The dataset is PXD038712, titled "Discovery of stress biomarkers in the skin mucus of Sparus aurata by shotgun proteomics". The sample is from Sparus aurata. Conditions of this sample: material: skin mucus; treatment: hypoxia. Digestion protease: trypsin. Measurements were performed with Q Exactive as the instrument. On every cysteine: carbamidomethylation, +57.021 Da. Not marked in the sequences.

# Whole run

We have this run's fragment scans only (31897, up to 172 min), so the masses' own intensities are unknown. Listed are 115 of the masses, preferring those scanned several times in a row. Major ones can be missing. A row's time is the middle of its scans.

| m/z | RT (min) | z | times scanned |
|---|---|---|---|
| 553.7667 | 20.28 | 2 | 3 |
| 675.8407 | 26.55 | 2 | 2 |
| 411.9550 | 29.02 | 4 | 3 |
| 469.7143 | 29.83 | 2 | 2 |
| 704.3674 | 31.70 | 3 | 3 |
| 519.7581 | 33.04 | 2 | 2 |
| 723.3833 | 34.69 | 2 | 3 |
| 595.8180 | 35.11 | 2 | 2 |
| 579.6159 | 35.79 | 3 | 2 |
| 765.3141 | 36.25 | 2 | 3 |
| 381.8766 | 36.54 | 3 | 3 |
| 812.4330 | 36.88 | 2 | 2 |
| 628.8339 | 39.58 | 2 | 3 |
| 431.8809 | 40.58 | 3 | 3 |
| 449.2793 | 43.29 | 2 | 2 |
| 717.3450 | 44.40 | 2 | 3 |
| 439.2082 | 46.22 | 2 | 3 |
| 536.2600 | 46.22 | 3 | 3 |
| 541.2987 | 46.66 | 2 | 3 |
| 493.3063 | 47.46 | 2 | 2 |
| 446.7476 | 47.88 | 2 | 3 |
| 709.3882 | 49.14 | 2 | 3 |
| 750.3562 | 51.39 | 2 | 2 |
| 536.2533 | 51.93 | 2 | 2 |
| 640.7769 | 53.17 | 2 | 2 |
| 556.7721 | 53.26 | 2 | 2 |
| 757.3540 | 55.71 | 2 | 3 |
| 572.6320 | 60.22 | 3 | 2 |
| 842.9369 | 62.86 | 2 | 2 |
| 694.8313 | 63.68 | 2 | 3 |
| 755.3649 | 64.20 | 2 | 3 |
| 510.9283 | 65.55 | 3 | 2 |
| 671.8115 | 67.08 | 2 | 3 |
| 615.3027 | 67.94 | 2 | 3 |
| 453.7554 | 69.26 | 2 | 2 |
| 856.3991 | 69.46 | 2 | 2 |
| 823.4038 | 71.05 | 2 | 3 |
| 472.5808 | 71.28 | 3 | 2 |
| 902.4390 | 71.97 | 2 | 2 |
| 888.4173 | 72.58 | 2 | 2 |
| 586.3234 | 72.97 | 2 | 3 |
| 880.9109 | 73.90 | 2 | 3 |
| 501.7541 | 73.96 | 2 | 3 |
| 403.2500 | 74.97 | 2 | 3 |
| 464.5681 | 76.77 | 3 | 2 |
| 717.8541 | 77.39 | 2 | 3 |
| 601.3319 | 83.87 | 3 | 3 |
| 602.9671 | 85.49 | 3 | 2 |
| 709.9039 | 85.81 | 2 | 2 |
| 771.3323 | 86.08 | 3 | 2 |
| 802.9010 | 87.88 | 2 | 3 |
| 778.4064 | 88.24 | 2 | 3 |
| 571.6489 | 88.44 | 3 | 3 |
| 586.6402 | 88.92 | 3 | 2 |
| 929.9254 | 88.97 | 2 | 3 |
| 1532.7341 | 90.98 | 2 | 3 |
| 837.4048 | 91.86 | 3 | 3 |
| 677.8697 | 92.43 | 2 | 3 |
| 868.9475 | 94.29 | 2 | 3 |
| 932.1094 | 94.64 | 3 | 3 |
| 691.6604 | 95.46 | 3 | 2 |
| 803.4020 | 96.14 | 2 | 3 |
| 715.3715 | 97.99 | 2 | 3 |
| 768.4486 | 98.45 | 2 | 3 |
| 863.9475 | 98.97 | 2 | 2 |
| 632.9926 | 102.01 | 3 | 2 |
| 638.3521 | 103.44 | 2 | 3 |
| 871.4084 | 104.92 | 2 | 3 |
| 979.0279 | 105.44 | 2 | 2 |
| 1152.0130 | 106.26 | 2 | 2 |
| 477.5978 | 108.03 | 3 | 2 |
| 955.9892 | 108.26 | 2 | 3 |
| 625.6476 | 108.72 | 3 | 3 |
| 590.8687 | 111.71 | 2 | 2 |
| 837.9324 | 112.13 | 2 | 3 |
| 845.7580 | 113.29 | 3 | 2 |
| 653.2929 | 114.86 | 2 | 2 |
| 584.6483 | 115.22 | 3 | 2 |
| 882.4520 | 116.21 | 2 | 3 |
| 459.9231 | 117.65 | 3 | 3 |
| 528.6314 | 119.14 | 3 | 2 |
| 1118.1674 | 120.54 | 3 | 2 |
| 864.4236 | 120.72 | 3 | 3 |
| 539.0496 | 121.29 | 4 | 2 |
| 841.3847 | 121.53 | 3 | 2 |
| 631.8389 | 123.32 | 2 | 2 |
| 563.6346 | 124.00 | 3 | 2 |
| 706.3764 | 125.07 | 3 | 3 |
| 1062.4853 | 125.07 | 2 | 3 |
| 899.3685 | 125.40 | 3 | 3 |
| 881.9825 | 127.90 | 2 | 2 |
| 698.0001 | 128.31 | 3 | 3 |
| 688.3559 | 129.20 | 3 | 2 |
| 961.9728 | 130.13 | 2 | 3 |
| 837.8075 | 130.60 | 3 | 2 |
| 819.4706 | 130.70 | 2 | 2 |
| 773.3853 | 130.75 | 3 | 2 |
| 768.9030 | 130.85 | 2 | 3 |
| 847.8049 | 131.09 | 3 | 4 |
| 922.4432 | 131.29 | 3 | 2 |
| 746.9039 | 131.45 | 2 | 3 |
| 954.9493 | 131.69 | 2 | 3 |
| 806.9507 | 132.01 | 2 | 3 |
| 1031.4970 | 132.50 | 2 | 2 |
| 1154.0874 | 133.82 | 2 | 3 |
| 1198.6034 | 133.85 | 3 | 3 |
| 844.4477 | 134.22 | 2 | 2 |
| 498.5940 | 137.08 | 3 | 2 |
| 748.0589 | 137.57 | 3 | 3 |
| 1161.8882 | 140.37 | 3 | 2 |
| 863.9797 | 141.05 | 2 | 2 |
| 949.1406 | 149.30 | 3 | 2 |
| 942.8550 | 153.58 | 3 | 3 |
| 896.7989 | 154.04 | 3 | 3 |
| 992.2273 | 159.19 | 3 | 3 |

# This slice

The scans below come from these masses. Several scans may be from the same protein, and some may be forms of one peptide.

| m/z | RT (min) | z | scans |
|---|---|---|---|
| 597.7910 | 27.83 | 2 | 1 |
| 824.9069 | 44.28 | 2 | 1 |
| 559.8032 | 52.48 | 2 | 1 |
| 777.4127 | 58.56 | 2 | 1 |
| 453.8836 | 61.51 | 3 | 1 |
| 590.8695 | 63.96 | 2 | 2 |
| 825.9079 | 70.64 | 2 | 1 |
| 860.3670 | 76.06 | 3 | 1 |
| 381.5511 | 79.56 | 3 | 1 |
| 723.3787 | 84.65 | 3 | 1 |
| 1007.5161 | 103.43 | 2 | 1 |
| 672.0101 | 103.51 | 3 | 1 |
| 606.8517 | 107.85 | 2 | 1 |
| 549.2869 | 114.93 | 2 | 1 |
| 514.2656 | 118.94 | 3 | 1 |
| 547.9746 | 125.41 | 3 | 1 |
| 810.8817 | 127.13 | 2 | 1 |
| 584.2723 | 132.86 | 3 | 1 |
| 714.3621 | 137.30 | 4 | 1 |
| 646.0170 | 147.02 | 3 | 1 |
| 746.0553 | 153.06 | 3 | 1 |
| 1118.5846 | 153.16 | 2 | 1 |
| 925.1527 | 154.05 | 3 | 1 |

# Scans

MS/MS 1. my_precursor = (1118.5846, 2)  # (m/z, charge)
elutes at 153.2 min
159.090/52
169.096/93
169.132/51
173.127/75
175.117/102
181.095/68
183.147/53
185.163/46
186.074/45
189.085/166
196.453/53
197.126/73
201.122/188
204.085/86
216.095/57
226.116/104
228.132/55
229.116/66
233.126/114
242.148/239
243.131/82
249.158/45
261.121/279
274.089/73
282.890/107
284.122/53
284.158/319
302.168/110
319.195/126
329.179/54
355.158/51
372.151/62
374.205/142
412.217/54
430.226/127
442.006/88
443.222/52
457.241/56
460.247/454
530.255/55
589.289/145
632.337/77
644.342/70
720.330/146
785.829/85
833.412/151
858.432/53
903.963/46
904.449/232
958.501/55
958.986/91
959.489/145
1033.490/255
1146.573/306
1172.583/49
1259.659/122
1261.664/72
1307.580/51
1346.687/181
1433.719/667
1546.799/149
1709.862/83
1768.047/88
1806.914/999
Peak labels:
mz,ion
175.117,y1+
460.247,y4+
589.289,y5+
720.330,y6+
833.412,y7+
904.449,y8+
1033.490,y9+
1146.573,y10+
1259.659,y11+
1346.687,y12+
1433.719,y13+
1546.799,y14+
1709.862,y15+
1806.914,y16+
903.963,y16++
189.085,b2+
302.168,b3+
430.226,b4+
443.222,y4-NH3+
958.986,y17-H2O++
284.158,b3-H2O+
412.217,b4-H2O+
173.127,internal SI-CO
201.122,internal SI
226.116,internal QP
233.126,internal PY-CO
242.148,internal IQ
243.131,internal LE
261.121,internal PY
329.179,internal SIQ
374.205,internal PYI
959.489,y17-H2O++ isotope
Suggested sequence: TSIQPYISSILEALMEPTSR
How sure: high
Also possible: none
From: Niban apoptosis regulator 2a (NIBAN2, A0A671YTJ4)

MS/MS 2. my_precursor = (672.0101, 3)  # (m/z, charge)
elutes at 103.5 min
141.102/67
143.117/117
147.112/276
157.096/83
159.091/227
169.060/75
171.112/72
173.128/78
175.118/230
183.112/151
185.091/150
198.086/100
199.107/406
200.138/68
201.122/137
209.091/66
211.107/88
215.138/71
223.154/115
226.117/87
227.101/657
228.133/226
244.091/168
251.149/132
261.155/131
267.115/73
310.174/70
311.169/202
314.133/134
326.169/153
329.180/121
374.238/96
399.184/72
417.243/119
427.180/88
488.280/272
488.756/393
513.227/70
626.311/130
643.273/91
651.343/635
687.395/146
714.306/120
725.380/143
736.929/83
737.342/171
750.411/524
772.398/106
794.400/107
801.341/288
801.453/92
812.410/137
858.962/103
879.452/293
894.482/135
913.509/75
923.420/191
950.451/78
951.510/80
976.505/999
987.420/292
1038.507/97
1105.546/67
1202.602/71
Peak labels:
mz,ion
175.118,y1+
417.243,y3+
488.280,y4+
651.343,y5+
750.411,y6+
879.452,y7+
976.505,y8+
488.756,y8++
1105.546,y9+
1202.602,y10+
513.227,b5+
626.311,b6+
725.380,b7+
812.410,b8+
1038.507,b10+
794.400,b8-H2O+
228.133,a3+
157.096,internal SP-CO
171.112,internal PT-CO
185.091,internal SP
199.107,internal PT
209.091,internal PE-H2O
227.101,internal PE
314.133,internal SPE
326.169,internal PEV
Suggested sequence: GPTEQLVSPEPEVYAIER
How sure: high
Also possible: none
From: Protein phosphatase 1A (PPM1A, A0A671WF98)

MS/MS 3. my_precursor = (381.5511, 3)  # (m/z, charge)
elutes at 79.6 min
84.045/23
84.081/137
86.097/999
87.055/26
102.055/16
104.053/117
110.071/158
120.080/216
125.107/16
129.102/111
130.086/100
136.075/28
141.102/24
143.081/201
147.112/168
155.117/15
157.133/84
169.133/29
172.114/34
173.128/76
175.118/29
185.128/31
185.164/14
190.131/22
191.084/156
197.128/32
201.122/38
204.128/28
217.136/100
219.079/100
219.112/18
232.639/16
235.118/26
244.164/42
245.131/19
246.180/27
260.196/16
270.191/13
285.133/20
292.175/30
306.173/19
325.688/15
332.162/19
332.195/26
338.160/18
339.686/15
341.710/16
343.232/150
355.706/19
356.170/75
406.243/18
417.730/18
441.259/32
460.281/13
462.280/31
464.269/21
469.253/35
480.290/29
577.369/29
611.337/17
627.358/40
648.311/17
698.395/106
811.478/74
Peak labels:
mz,ion
147.112,y1+
246.180,y2+
343.232,y3+
480.290,y4+
627.358,y5+
698.395,y6+
811.478,y7+
406.243,y7++
201.122,b2+
332.162,b3+
129.102,y1-H2O+
130.086,y1-NH3+
462.280,y4-H2O+
173.128,a2+
157.133,internal LA-CO
169.133,internal PV-CO
185.128,internal LA
191.084,internal SM-CO
197.128,internal PV
217.136,internal ML-CO
219.079,internal SM
219.112,internal AF
235.118,internal HP
245.131,internal ML
285.133,internal FH
332.195,internal LAF
356.170,internal AFH
469.253,internal LAFH
84.081,Imm-K-NH3
86.097,Imm-L/I
104.053,Imm-M
110.071,Imm-H
120.080,Imm-F
Suggested sequence: LSMLAFHPVK
How sure: high
Also possible: none
From: Niban apoptosis regulator 2a (NIBAN2, A0A671YTJ4)

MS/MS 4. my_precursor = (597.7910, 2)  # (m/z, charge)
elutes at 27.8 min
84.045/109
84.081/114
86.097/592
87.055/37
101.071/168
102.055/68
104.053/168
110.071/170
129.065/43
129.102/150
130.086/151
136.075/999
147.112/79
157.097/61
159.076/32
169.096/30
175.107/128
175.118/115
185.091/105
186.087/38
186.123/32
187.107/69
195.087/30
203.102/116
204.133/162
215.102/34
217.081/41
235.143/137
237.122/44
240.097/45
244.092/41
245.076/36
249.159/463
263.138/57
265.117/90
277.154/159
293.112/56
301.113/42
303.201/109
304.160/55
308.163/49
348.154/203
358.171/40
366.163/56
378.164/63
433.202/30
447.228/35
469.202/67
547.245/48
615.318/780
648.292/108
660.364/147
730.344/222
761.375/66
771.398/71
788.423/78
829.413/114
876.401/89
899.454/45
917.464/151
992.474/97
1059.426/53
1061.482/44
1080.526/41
Peak labels:
mz,ion
175.118,y1+
447.228,y4+
615.318,y6+
308.163,y6++
730.344,y7+
829.413,y8+
992.474,y9+
203.102,b2+
366.163,b3+
185.091,b2-H2O+
348.154,b3-H2O+
175.107,a2+
378.164,internal YVD
87.055,Imm-N
136.075,Imm-Y
Suggested sequence: TTYVDPAGNTR
How sure: high
Also possible: none
From: ADP-sugar pyrophosphatase (NUDT5, A0A671XDM8)
Another precursor seems to contribute: IYEQGSNVVGK (2+, m/z 597.31): y1+ 147.112, y2+ 204.133, b2+ 277.154, y3+ 303.201, y7+ 660.364, y8+ 788.423, y9+ 917.464, y10+ 1080.526

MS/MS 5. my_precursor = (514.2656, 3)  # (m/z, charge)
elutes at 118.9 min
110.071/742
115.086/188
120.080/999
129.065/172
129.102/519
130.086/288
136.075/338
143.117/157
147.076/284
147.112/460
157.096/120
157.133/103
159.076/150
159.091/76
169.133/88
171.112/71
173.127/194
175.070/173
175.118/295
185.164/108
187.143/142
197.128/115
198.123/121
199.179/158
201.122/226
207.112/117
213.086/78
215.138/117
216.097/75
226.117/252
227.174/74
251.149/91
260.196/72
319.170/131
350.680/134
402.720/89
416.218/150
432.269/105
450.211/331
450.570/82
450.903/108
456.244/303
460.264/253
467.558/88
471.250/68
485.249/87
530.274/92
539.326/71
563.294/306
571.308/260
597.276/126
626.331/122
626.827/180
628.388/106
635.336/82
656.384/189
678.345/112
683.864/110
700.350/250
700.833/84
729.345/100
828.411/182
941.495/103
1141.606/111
Peak labels:
mz,ion
175.118,y1+
319.170,y3+
450.211,y4+
563.294,y5+
700.350,y6+
350.680,y6++
828.411,y7+
941.495,y8+
471.250,y8++
1141.606,y10+
571.308,y10++
635.336,y11++
683.864,y12++
456.244,y12+++
175.070,b2+
626.331,y11-H2O++
626.827,y11-NH3++
147.076,a2+
110.071,Imm-H
Suggested sequence: SSPQSLLQHLMGSR
How sure: fairly high
Also possible: none
From: Niban apoptosis regulator 2a (NIBAN2, A0A671YTJ4)

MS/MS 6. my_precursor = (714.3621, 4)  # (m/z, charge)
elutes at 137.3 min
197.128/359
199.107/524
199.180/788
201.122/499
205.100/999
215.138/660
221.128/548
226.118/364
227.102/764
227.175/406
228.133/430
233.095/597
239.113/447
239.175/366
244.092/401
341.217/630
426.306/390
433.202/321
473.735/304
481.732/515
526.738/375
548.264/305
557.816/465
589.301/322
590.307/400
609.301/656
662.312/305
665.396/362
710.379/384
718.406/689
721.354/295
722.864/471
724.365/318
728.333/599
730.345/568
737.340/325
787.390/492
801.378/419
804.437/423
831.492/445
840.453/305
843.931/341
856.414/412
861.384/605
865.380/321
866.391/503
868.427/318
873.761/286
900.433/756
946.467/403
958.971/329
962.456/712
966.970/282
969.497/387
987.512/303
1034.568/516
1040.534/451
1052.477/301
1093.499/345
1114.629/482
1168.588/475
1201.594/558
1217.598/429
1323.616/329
Peak labels:
mz,ion
840.453,y7+
987.512,y8+
1217.598,y10+
609.301,y10++
722.864,y12++
787.390,y13++
843.931,y14++
958.971,y16++
341.217,b4+
1168.588,b11+
969.497,y8-H2O+
Suggested sequence: GLLGLPEEETELENLTEFNTAHNKR
How sure: fairly high
Also possible: none
From: Nuclear inhibitor of protein phosphatase 1 (PPP1R8, A0A671WS03)

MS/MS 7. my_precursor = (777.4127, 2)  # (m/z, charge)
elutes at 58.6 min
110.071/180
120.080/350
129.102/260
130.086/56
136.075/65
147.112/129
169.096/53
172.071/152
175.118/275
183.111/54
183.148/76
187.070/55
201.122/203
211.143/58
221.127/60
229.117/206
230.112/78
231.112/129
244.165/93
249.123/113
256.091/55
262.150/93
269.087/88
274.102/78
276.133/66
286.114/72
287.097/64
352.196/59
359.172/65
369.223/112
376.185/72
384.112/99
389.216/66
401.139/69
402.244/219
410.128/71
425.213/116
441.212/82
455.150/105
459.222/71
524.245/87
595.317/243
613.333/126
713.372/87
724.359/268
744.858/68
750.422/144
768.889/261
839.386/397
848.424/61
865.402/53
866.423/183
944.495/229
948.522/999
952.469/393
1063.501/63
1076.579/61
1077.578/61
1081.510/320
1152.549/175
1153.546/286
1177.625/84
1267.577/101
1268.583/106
Peak labels: -
Suggested sequence: none found
Seems to contain ions of: NGNDAEIDEGLYSR (2+, m/z 776.85): b2+ 172.071, y1+ 175.118, y2+ 262.150, b3+ 286.114, b4+ 401.139, y3+ 425.213, y5+ 595.317, y6+ 724.359, y7+ 839.386, y8+ 952.469, y9+ 1081.510, y10+ 1152.549, y11+ 1267.577

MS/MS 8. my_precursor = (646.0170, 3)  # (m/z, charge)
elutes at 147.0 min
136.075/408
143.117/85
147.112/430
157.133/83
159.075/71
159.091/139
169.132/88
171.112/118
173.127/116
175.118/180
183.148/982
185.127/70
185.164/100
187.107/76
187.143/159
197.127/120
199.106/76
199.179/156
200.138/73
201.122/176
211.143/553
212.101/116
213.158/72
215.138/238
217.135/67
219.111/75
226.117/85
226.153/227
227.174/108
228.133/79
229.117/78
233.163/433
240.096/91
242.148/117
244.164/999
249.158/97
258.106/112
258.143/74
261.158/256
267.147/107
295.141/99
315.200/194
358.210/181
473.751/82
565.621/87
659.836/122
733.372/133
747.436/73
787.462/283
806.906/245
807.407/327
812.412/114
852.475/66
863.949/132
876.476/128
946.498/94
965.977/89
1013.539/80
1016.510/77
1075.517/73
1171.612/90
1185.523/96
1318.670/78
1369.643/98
Peak labels:
mz,ion
147.112,y1+
244.164,y2+
315.200,y3+
747.436,y7+
876.476,y8+
1013.539,y9+
1171.612,y11+
1318.670,y12+
659.836,y12++
733.372,y13++
806.906,y14++
211.143,b2+
226.153,y2-H2O+
183.148,a2+
358.210,internal PIF
807.407,y14++ isotope
Suggested sequence: IPIFFFGTHETAFLAPK
How sure: high
Also possible: none
From: PWWP domain-containing protein (A0A671VKF3)

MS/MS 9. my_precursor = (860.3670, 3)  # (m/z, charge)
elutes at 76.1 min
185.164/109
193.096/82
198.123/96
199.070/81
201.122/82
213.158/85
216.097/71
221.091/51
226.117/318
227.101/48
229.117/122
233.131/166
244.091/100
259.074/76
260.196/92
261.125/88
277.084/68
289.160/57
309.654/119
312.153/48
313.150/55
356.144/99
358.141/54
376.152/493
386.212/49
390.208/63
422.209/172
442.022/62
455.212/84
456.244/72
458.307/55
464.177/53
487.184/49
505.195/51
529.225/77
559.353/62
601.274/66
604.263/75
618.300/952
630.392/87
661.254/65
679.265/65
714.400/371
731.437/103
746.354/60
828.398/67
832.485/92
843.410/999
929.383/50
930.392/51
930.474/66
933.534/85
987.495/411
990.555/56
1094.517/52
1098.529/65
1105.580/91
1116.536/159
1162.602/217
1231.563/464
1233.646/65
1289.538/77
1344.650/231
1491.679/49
Peak labels:
mz,ion
289.160,y2+
390.208,y3+
261.125,y4++
618.300,y5+
309.654,y5++
746.354,y6+
843.410,y7+
422.209,y7++
1289.538,y11+
464.177,b5+
679.265,b7+
601.274,y5-NH3+
661.254,b7-H2O+
313.150,internal QSP
Suggested sequence: GDSGFQSPTNEGLDDSEPQPMTNR
How sure: fairly high
Also possible: none
From: Niban apoptosis regulator 2a (NIBAN2, A0A671YTJ4)
Another precursor seems to contribute: VEM[Oxidation]IDEGSEPEEVIK (2+, m/z 860.40): b2+ 229.117, y2+ 260.196, b3+ 376.152, b5+ 604.263, y6+ 714.400, y8+ 930.474, y9+ 987.495, y10+ 1116.536, y11+ 1231.563, y12+ 1344.650, y13+ 1491.679

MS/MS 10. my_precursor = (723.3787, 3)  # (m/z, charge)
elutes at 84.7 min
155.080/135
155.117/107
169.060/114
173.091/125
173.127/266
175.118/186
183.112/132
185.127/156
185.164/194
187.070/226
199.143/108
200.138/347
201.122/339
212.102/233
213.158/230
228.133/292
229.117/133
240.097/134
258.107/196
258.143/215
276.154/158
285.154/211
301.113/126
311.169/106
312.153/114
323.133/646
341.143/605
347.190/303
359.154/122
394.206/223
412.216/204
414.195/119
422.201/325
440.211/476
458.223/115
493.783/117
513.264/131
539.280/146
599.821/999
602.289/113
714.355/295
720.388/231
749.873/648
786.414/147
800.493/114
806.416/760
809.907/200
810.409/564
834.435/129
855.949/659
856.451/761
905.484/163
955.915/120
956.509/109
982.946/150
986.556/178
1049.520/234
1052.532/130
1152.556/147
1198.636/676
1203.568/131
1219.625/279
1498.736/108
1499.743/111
Peak labels:
mz,ion
276.154,y2+
347.190,y3+
800.493,y7+
986.556,y9+
493.783,y9++
1198.636,y11+
599.821,y11++
714.355,y13++
1498.736,y14+
749.873,y14++
806.416,y15++
855.949,y16++
905.484,y17++
187.070,b2+
258.107,b3+
359.154,b4+
458.223,b5+
258.143,y2-H2O+
169.060,b2-H2O+
240.097,b3-H2O+
341.143,b4-H2O+
440.211,b5-H2O+
539.280,b6-H2O+
1049.520,b11-H2O+
155.080,internal AT-H2O
173.091,internal AT
173.127,internal TV-CO
183.112,internal TV-H2O
185.127,internal LA
185.164,internal VL-CO
199.143,internal VV
201.122,internal TV
213.158,internal VL
301.113,internal AND
414.195,internal LAND
856.451,y16++ isotope
1499.743,y14+ isotope
Suggested sequence: EGATVVLANDPDADRLAIAEK
How sure: high
Also possible: none
From: Phosphoglucomutase 2 (PGM2, A0A671TY70)

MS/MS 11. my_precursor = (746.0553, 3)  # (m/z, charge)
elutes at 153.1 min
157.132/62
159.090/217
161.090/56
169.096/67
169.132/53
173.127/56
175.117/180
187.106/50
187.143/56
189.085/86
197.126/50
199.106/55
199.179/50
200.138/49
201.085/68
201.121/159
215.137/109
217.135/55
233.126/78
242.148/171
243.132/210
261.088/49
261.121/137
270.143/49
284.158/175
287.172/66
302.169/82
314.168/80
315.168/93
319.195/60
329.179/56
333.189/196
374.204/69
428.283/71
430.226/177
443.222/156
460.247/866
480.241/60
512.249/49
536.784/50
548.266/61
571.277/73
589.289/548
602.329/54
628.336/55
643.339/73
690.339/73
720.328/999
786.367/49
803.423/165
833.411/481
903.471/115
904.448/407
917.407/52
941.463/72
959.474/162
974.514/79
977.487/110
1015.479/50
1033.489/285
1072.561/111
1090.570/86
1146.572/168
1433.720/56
The same neutral mass as scan 1, at another charge and at about the same time. Shared peaks include scan 1's y4+, y5+, y6+, y7+, y8+, y9+, y10+ and y13+.
Peak labels:
mz,ion
175.117,y1+
460.247,y4+
589.289,y5+
720.328,y6+
833.411,y7+
904.448,y8+
1033.489,y9+
1146.572,y10+
1433.720,y13+
189.085,b2+
302.169,b3+
430.226,b4+
690.339,b6+
803.423,b7+
977.487,b9+
1090.570,b10+
443.222,y4-NH3+
571.277,y5-H2O+
1015.479,y9-H2O+
284.158,b3-H2O+
959.474,b9-H2O+
1072.561,b10-H2O+
161.090,a2+
173.127,internal SI-CO
199.106,internal PT
201.085,internal EA
201.121,internal SI
215.137,internal LE-CO
233.126,internal PY-CO
242.148,internal IQ
243.132,internal LE
261.088,internal ME
261.121,internal PY
314.168,internal LEA
329.179,internal SIQ
374.204,internal PYI
548.266,internal PYISS
Suggested sequence: TSIQPYISSILEALMEPTSR
How sure: high
Also possible: none
From: Niban apoptosis regulator 2a (NIBAN2, A0A671YTJ4)

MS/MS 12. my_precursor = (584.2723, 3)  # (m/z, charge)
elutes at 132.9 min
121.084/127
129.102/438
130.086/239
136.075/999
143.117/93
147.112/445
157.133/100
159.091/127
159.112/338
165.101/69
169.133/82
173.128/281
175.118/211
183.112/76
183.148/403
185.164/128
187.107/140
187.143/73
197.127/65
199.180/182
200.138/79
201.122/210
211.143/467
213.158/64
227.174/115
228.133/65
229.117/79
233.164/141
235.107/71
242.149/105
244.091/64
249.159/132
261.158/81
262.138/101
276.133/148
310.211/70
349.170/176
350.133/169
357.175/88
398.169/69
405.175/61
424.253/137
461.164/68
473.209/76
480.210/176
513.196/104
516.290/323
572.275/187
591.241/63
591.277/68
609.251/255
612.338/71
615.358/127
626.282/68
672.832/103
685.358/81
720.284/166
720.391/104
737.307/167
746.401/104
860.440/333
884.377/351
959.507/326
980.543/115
Peak labels:
mz,ion
147.112,y1+
262.138,y2+
349.170,y3+
480.210,y4+
609.251,y5+
737.307,y6+
884.377,y7+
242.149,b2+
357.175,b3+
591.277,b5+
129.102,y1-H2O+
130.086,y1-NH3+
591.241,y5-H2O+
720.284,y6-NH3+
350.133,internal DAY
398.169,internal AYY
405.175,internal FQE
513.196,internal DAYY
136.075,Imm-Y
Suggested sequence: LQDAYYIFQEMSDK
How sure: high
Also possible: none
From: Coatomer subunit epsilon (COPE, A0A671YRG1)

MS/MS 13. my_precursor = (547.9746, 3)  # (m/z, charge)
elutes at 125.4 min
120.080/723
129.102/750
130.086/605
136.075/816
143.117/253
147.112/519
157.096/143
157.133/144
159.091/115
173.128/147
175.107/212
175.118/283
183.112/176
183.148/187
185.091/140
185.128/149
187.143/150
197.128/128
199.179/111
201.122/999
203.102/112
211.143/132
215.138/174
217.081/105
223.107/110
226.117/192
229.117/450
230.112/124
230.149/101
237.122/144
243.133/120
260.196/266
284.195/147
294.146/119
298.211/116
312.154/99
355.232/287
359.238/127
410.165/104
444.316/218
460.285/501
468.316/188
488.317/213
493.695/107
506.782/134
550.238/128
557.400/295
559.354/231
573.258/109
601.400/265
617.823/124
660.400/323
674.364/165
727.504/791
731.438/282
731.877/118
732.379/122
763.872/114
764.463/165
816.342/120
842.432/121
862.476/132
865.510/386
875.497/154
Peak labels:
mz,ion
147.112,y1+
260.196,y2+
187.143,y3++
444.316,y4+
557.400,y5+
727.504,y7+
230.112,b2+
573.258,b5+
816.342,b8+
129.102,y1-H2O+
130.086,y1-NH3+
284.195,internal GII
298.211,internal IIA
355.232,internal GIIA
Suggested sequence: QTNTQADGVGIIALLK
How sure: high
Also possible: none
From: ADP-sugar pyrophosphatase (NUDT5, A0A671XDM8)

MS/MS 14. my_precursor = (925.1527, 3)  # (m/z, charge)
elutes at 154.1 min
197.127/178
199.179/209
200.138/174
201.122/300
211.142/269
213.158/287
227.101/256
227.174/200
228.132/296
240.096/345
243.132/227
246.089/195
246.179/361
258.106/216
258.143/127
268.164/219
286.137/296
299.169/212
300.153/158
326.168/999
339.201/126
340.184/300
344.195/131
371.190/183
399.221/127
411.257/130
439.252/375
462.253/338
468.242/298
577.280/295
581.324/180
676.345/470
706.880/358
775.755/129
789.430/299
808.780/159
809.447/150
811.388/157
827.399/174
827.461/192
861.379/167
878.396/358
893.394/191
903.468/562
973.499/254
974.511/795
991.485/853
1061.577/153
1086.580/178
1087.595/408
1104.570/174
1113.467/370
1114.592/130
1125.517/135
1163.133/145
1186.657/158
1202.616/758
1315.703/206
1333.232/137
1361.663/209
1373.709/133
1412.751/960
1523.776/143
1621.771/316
Peak labels:
mz,ion
246.179,y2+
462.253,y4+
577.280,y5+
676.345,y6+
789.430,y7+
903.468,y8+
974.511,y9+
1087.595,y10+
1202.616,y11+
1315.703,y12+
1412.751,y13+
706.880,y13++
213.158,b2+
399.221,b4+
878.396,b8+
991.485,b9+
1104.570,b10+
1361.663,b12+
1523.776,y14-NH3+
468.242,b5-H2O+
861.379,b8-NH3+
199.179,internal II-CO
200.138,internal NI-CO
211.142,internal PL
227.174,internal II
228.132,internal NI
240.096,internal EQ-H2O
243.132,internal IE
246.089,internal MN
258.106,internal EQ
299.169,internal LAN
300.153,internal LGE
326.168,internal PLD
339.201,internal QPL
371.190,internal IEQ
439.252,internal PLDL
Suggested sequence: VLGESFMNIIEQPLDLANIVDSEVK
How sure: fairly high
Also possible: none

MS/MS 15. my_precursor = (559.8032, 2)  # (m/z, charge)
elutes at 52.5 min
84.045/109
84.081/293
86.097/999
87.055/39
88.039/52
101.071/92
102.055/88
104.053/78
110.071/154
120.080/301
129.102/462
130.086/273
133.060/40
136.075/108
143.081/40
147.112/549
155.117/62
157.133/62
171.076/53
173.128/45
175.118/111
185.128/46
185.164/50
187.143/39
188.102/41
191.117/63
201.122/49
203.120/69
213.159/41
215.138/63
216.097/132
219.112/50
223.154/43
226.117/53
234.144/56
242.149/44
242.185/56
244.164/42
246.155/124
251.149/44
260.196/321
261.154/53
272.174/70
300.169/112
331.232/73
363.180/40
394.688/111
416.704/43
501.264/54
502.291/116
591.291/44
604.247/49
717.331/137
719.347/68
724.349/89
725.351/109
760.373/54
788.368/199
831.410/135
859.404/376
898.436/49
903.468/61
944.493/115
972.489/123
Peak labels:
mz,ion
147.112,y1+
260.196,y2+
331.232,y3+
502.291,y10++
604.247,b6+
717.331,b7+
788.368,b8+
394.688,b8++
859.404,b9+
972.489,b10+
129.102,y1-H2O+
130.086,y1-NH3+
242.185,y2-H2O+
88.039,a1+
760.373,a8+
831.410,a9+
944.493,a10+
143.081,internal AA
157.133,internal LA-CO
173.128,internal SL-CO
185.128,internal LA
201.122,internal SL
84.081,Imm-K-NH3
86.097,Imm-L/I
104.053,Imm-M
Suggested sequence: DRGGMSLAALK
How sure: high
Also possible: none
From: H15 domain-containing protein (LOC115593594, A0A671TSE9)

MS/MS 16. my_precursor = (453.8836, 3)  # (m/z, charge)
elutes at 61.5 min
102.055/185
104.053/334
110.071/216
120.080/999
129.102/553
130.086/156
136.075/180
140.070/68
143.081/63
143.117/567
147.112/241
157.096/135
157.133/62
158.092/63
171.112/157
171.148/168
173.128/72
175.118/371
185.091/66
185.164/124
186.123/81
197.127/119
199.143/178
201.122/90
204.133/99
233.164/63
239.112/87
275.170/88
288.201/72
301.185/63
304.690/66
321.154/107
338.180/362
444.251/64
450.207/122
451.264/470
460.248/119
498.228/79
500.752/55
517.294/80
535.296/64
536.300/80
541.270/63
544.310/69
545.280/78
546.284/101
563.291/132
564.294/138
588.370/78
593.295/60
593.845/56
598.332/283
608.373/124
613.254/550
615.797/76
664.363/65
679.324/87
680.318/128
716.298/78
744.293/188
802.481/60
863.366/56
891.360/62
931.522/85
Peak labels:
mz,ion
175.118,y1+
338.180,y2+
451.264,y3+
598.332,y4+
500.752,y7++
615.797,y9++
158.092,y1-NH3+
321.154,y2-NH3+
498.228,b4-H2O+
613.254,b5-H2O+
744.293,b6-H2O+
891.360,b7-H2O+
102.055,a1+
680.318,p++
104.053,Imm-M
120.080,Imm-F
136.075,Imm-Y
Suggested sequence: ETERDMFLYR
How sure: high
Also possible: none
From: Coatomer subunit epsilon (COPE, A0A671YRG1)

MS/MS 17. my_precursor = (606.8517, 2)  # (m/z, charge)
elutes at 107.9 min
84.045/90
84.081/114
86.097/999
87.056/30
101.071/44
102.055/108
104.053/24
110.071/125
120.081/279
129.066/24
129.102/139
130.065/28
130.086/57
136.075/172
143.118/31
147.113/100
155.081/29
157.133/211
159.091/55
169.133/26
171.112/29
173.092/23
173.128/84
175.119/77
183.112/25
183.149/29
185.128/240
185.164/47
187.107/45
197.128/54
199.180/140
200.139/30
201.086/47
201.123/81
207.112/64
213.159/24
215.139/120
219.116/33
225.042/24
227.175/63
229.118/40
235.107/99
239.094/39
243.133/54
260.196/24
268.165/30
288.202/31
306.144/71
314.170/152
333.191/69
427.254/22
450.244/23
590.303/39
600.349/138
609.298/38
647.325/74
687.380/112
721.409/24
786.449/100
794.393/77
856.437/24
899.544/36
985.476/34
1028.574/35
Peak labels:
mz,ion
147.113,y1+
333.191,y2+
600.349,y5+
687.380,y6+
786.449,y7+
1028.574,y9+
185.128,b2+
314.170,b3+
427.254,b4+
129.102,y1-H2O+
130.086,y1-NH3+
157.133,a2+
143.118,internal GL-CO
155.081,internal PG
171.112,internal GL
173.092,internal AE-CO
185.164,internal IV-CO
187.107,internal VS
201.086,internal AE
213.159,internal IV
215.139,internal EI-CO
243.133,internal EI
268.165,internal PGL
84.045,Imm-E-H2O
84.081,Imm-K-NH3
86.097,Imm-L/I
102.055,Imm-E
159.091,Imm-W
Suggested sequence: LAEIVSPGLWK
How sure: high
Also possible: none
From: Complement C3-like (LOC115582857, A0A671YR33)

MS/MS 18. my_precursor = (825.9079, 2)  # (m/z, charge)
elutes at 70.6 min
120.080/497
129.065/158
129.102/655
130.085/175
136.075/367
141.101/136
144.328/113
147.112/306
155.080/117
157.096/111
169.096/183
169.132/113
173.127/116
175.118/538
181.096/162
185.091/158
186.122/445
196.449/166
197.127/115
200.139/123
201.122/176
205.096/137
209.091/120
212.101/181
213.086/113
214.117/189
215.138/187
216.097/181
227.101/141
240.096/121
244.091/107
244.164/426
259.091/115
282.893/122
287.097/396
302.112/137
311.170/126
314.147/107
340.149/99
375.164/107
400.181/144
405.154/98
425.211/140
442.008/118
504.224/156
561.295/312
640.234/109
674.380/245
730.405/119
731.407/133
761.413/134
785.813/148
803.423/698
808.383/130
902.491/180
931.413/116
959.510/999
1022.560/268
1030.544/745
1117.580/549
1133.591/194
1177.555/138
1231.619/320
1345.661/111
Peak labels:
mz,ion
175.118,y1+
561.295,y5+
674.380,y6+
803.423,y7+
902.491,y8+
959.510,y9+
1030.544,y10+
1117.580,y11+
1231.619,y12+
1345.661,y13+
205.096,b2+
216.097,internal SAG
120.080,Imm-F
Suggested sequence: FGTNNSAGVEISAVER
How sure: high
Also possible: none
From: TBC1 domain family member 23 (TBC1D23, A0A671W6L2)

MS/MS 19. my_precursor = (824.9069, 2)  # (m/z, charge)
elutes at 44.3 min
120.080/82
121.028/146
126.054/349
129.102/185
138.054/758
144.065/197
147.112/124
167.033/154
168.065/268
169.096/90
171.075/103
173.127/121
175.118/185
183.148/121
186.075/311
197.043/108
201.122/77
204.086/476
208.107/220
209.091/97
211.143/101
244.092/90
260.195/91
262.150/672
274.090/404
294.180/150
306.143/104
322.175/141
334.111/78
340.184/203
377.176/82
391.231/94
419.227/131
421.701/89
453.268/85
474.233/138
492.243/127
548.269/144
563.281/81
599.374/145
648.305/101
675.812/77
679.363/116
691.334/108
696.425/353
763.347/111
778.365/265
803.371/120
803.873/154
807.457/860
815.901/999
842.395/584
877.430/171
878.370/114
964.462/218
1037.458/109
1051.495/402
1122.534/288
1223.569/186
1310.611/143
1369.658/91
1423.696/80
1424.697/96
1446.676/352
Peak labels:
mz,ion
175.118,y1+
262.150,y2+
377.176,y3+
691.334,y6+
778.365,y7+
877.430,y8+
964.462,y9+
1051.495,y10+
1122.534,y11+
1223.569,y12+
1310.611,y13+
1423.696,y14+
208.107,b2-H2O+
209.091,b2-NH3+
322.175,b3-NH3+
1369.658,b14-H2O+
815.901,p-H2O++
1424.697,y14+ isotope
Suggested sequence: QPLSTASSVSSQVDSR
How sure: high
Also possible: none
From: Cytoplasmic linker associated protein 2 (CLASP2, A0A671TTR8)

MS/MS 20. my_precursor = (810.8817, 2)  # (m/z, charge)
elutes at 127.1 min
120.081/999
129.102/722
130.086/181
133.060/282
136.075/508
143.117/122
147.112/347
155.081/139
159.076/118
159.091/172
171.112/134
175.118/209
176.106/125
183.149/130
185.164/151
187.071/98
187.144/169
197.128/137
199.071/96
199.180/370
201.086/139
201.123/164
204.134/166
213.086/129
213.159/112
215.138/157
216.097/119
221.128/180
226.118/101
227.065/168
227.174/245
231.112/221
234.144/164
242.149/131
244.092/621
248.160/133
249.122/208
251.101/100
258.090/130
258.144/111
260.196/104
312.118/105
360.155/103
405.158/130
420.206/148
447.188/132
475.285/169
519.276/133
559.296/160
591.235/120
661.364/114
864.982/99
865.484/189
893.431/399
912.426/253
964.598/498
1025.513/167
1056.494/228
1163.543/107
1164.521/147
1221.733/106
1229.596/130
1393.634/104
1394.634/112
Peak labels:
mz,ion
147.112,y1+
234.144,y2+
420.206,y4+
519.276,y5+
912.426,y8+
1025.513,y9+
1229.596,y11+
244.092,b2+
129.102,y1-H2O+
130.086,y1-NH3+
227.065,b2-NH3+
216.097,a2+
120.081,Imm-F
136.075,Imm-Y
Suggested sequence: DQFGFITYEVGESK at M+1
How sure: high
Also possible: none
From: Cold shock domain-containing protein E1 (CSDE1, A0A671Y4G4)

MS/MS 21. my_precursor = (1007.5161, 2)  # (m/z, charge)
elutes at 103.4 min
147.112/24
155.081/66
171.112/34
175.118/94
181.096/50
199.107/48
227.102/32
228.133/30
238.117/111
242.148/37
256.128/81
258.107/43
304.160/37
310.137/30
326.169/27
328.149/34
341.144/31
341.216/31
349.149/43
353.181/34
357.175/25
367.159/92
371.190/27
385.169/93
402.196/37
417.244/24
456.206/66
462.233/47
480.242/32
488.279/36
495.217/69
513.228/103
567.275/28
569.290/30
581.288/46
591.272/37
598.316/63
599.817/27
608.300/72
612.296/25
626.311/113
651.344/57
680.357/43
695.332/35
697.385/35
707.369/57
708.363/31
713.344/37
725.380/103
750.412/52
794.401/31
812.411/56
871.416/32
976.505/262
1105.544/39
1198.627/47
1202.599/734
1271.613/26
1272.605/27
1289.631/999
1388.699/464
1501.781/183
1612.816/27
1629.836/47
Same neutral mass as scan 2, in a different charge state and at about the same time. Shared peaks include scan 2's y1+, y3+, y4+, y5+, y6+, y8+, y9+ and y10+.
Peak labels:
mz,ion
175.118,y1+
304.160,y2+
417.244,y3+
488.279,y4+
651.344,y5+
750.412,y6+
976.505,y8+
1105.544,y9+
1202.599,y10+
1289.631,y11+
1388.699,y12+
1501.781,y13+
1629.836,y14+
155.081,b2+
256.128,b3+
385.169,b4+
513.228,b5+
626.311,b6+
725.380,b7+
812.411,b8+
1271.613,y11-H2O+
1272.605,y11-NH3+
1612.816,y14-NH3+
238.117,b3-H2O+
367.159,b4-H2O+
495.217,b5-H2O+
608.300,b6-H2O+
707.369,b7-H2O+
794.401,b8-H2O+
228.133,a3+
357.175,a4+
598.316,a6+
697.385,a7+
171.112,internal PT-CO
181.096,internal PT-H2O
199.107,internal PT
227.102,internal PE
242.148,internal QL
258.107,internal EQ
310.137,internal PTE-H2O
326.169,internal PEV
328.149,internal PTE
341.216,internal QLV
353.181,internal EQL-H2O
371.190,internal EQL
456.206,internal PTEQ
569.290,internal PTEQL
Suggested sequence: GPTEQLVSPEPEVYAIER
How sure: fairly high
Also possible: none
From: Protein phosphatase 1A (PPM1A, A0A671WF98)

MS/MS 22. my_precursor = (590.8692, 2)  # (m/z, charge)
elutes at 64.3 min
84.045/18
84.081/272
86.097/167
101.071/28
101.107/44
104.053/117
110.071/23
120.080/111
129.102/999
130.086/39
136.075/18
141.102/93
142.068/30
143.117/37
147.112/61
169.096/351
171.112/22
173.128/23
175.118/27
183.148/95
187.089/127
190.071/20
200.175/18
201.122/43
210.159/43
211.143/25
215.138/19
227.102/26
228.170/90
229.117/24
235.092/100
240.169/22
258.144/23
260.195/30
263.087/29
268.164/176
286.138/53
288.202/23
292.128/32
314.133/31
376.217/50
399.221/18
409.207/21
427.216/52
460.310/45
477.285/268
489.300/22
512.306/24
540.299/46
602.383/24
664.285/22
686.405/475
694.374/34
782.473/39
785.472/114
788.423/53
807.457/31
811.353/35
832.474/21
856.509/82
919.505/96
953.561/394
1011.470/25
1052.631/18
Peak labels:
mz,ion
147.112,y1+
260.195,y2+
460.310,y4+
686.405,y6+
785.472,y7+
856.509,y8+
953.561,y9+
477.285,y9++
1052.631,y10+
228.170,b2+
129.102,y1-H2O+
130.086,y1-NH3+
210.159,b2-H2O+
211.143,b2-NH3+
101.107,a1+
200.175,a2+
268.164,internal VPA
314.133,internal PES
427.216,internal PESL
540.299,internal PESLL
84.045,Imm-E-H2O
84.081,Imm-K-NH3
86.097,Imm-L/I
Suggested sequence: KVPAVPESLLK
How sure: high
Also possible: none
From: Large ribosomal subunit protein uL30 (RPL7, A0A671XS97)

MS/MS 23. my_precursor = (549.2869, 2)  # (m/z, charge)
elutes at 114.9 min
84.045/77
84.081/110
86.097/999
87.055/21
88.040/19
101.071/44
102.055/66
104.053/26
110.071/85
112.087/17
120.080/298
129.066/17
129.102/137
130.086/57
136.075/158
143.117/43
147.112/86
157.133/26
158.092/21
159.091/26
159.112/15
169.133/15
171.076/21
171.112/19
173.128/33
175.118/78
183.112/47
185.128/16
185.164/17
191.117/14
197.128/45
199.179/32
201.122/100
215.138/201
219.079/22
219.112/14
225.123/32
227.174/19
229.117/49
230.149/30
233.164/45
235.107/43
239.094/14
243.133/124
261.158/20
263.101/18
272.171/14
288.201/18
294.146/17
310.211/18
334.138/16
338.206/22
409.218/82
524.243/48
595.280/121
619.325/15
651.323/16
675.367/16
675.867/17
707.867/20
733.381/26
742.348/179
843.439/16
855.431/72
Peak labels:
mz,ion
175.118,y1+
409.218,y3+
524.243,y4+
595.280,y5+
742.348,y6+
855.431,y7+
243.133,b2+
158.092,y1-NH3+
225.123,b2-H2O+
338.206,b3-H2O+
102.055,a1+
215.138,a2+
191.117,internal FA-CO
199.179,internal LI-CO
219.112,internal FA
227.174,internal LI
233.164,internal IF-CO
235.107,internal FS
261.158,internal IF
263.101,internal DF
334.138,internal FAD
84.045,Imm-E-H2O
86.097,Imm-L/I
88.040,Imm-D
112.087,Imm-R-NH3
120.080,Imm-F
Suggested sequence: ELIFADFSR
How sure: high
Also possible: none
From: Niban apoptosis regulator 2a (NIBAN2, A0A671YTJ4)

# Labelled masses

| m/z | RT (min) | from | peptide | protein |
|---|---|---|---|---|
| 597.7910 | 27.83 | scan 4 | TTYVDPAGNTR | NUDT5 |
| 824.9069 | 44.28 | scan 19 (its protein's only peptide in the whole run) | QPLSTASSVSSQVDSR | CLASP2 (rests on one peptide) |
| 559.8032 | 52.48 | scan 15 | DRGGMSLAALK | H15 domain-containing protein (A0A671TSE9) |
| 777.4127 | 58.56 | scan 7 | no label | - |
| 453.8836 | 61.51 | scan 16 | ETERDMFLYR | COPE |
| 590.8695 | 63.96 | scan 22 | KVPAVPESLLK | RPL7 |
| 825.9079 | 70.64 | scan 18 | FGTNNSAGVEISAVER | TBC1D23 |
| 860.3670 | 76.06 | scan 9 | GDSGFQSPTNEGLDDSEPQPMTNR | NIBAN2 |
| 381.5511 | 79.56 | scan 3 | LSMLAFHPVK | NIBAN2 |
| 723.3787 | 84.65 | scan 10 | EGATVVLANDPDADRLAIAEK | PGM2 |
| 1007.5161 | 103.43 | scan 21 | GPTEQLVSPEPEVYAIER | PPM1A |
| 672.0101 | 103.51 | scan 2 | GPTEQLVSPEPEVYAIER | PPM1A |
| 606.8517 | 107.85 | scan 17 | LAEIVSPGLWK | Complement C3-like (A0A671YR33) |
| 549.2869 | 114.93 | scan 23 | ELIFADFSR | NIBAN2 |
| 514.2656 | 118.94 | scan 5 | SSPQSLLQHLMGSR | NIBAN2 |
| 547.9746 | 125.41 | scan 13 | QTNTQADGVGIIALLK | NUDT5 |
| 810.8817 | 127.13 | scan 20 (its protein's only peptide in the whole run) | DQFGFITYEVGESK at M+1 | CSDE1 (rests on one peptide) |
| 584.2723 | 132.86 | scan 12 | LQDAYYIFQEMSDK | COPE |
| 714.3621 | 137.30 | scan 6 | GLLGLPEEETELENLTEFNTAHNKR | PPP1R8 |
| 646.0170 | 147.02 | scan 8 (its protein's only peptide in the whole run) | IPIFFFGTHETAFLAPK | PWWP domain-containing protein (A0A671VKF3) (rests on one peptide) |
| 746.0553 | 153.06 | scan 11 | TSIQPYISSILEALMEPTSR | NIBAN2 |
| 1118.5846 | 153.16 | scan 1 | TSIQPYISSILEALMEPTSR | NIBAN2 |
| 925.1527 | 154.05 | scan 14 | VLGESFMNIIEQPLDLANIVDSEVK | - |

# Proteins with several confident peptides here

- Scans 1, 3, 5, 9, 11 and 23: 5 peptides of Niban apoptosis regulator 2a (NIBAN2, A0A671YTJ4). These scans cover residues 337-356, 392-401, 520-528, 743-756 and 815-838 of its 855 residues.
- Scans 4 and 13: 2 peptides of ADP-sugar pyrophosphatase (NUDT5, A0A671XDM8). These scans cover residues 32-42 and 53-68 of its 215 residues.
- Scans 12 and 16: 2 peptides of Coatomer subunit epsilon (COPE, A0A671YRG1). These scans cover residues 41-50 and 190-203 of its 302 residues.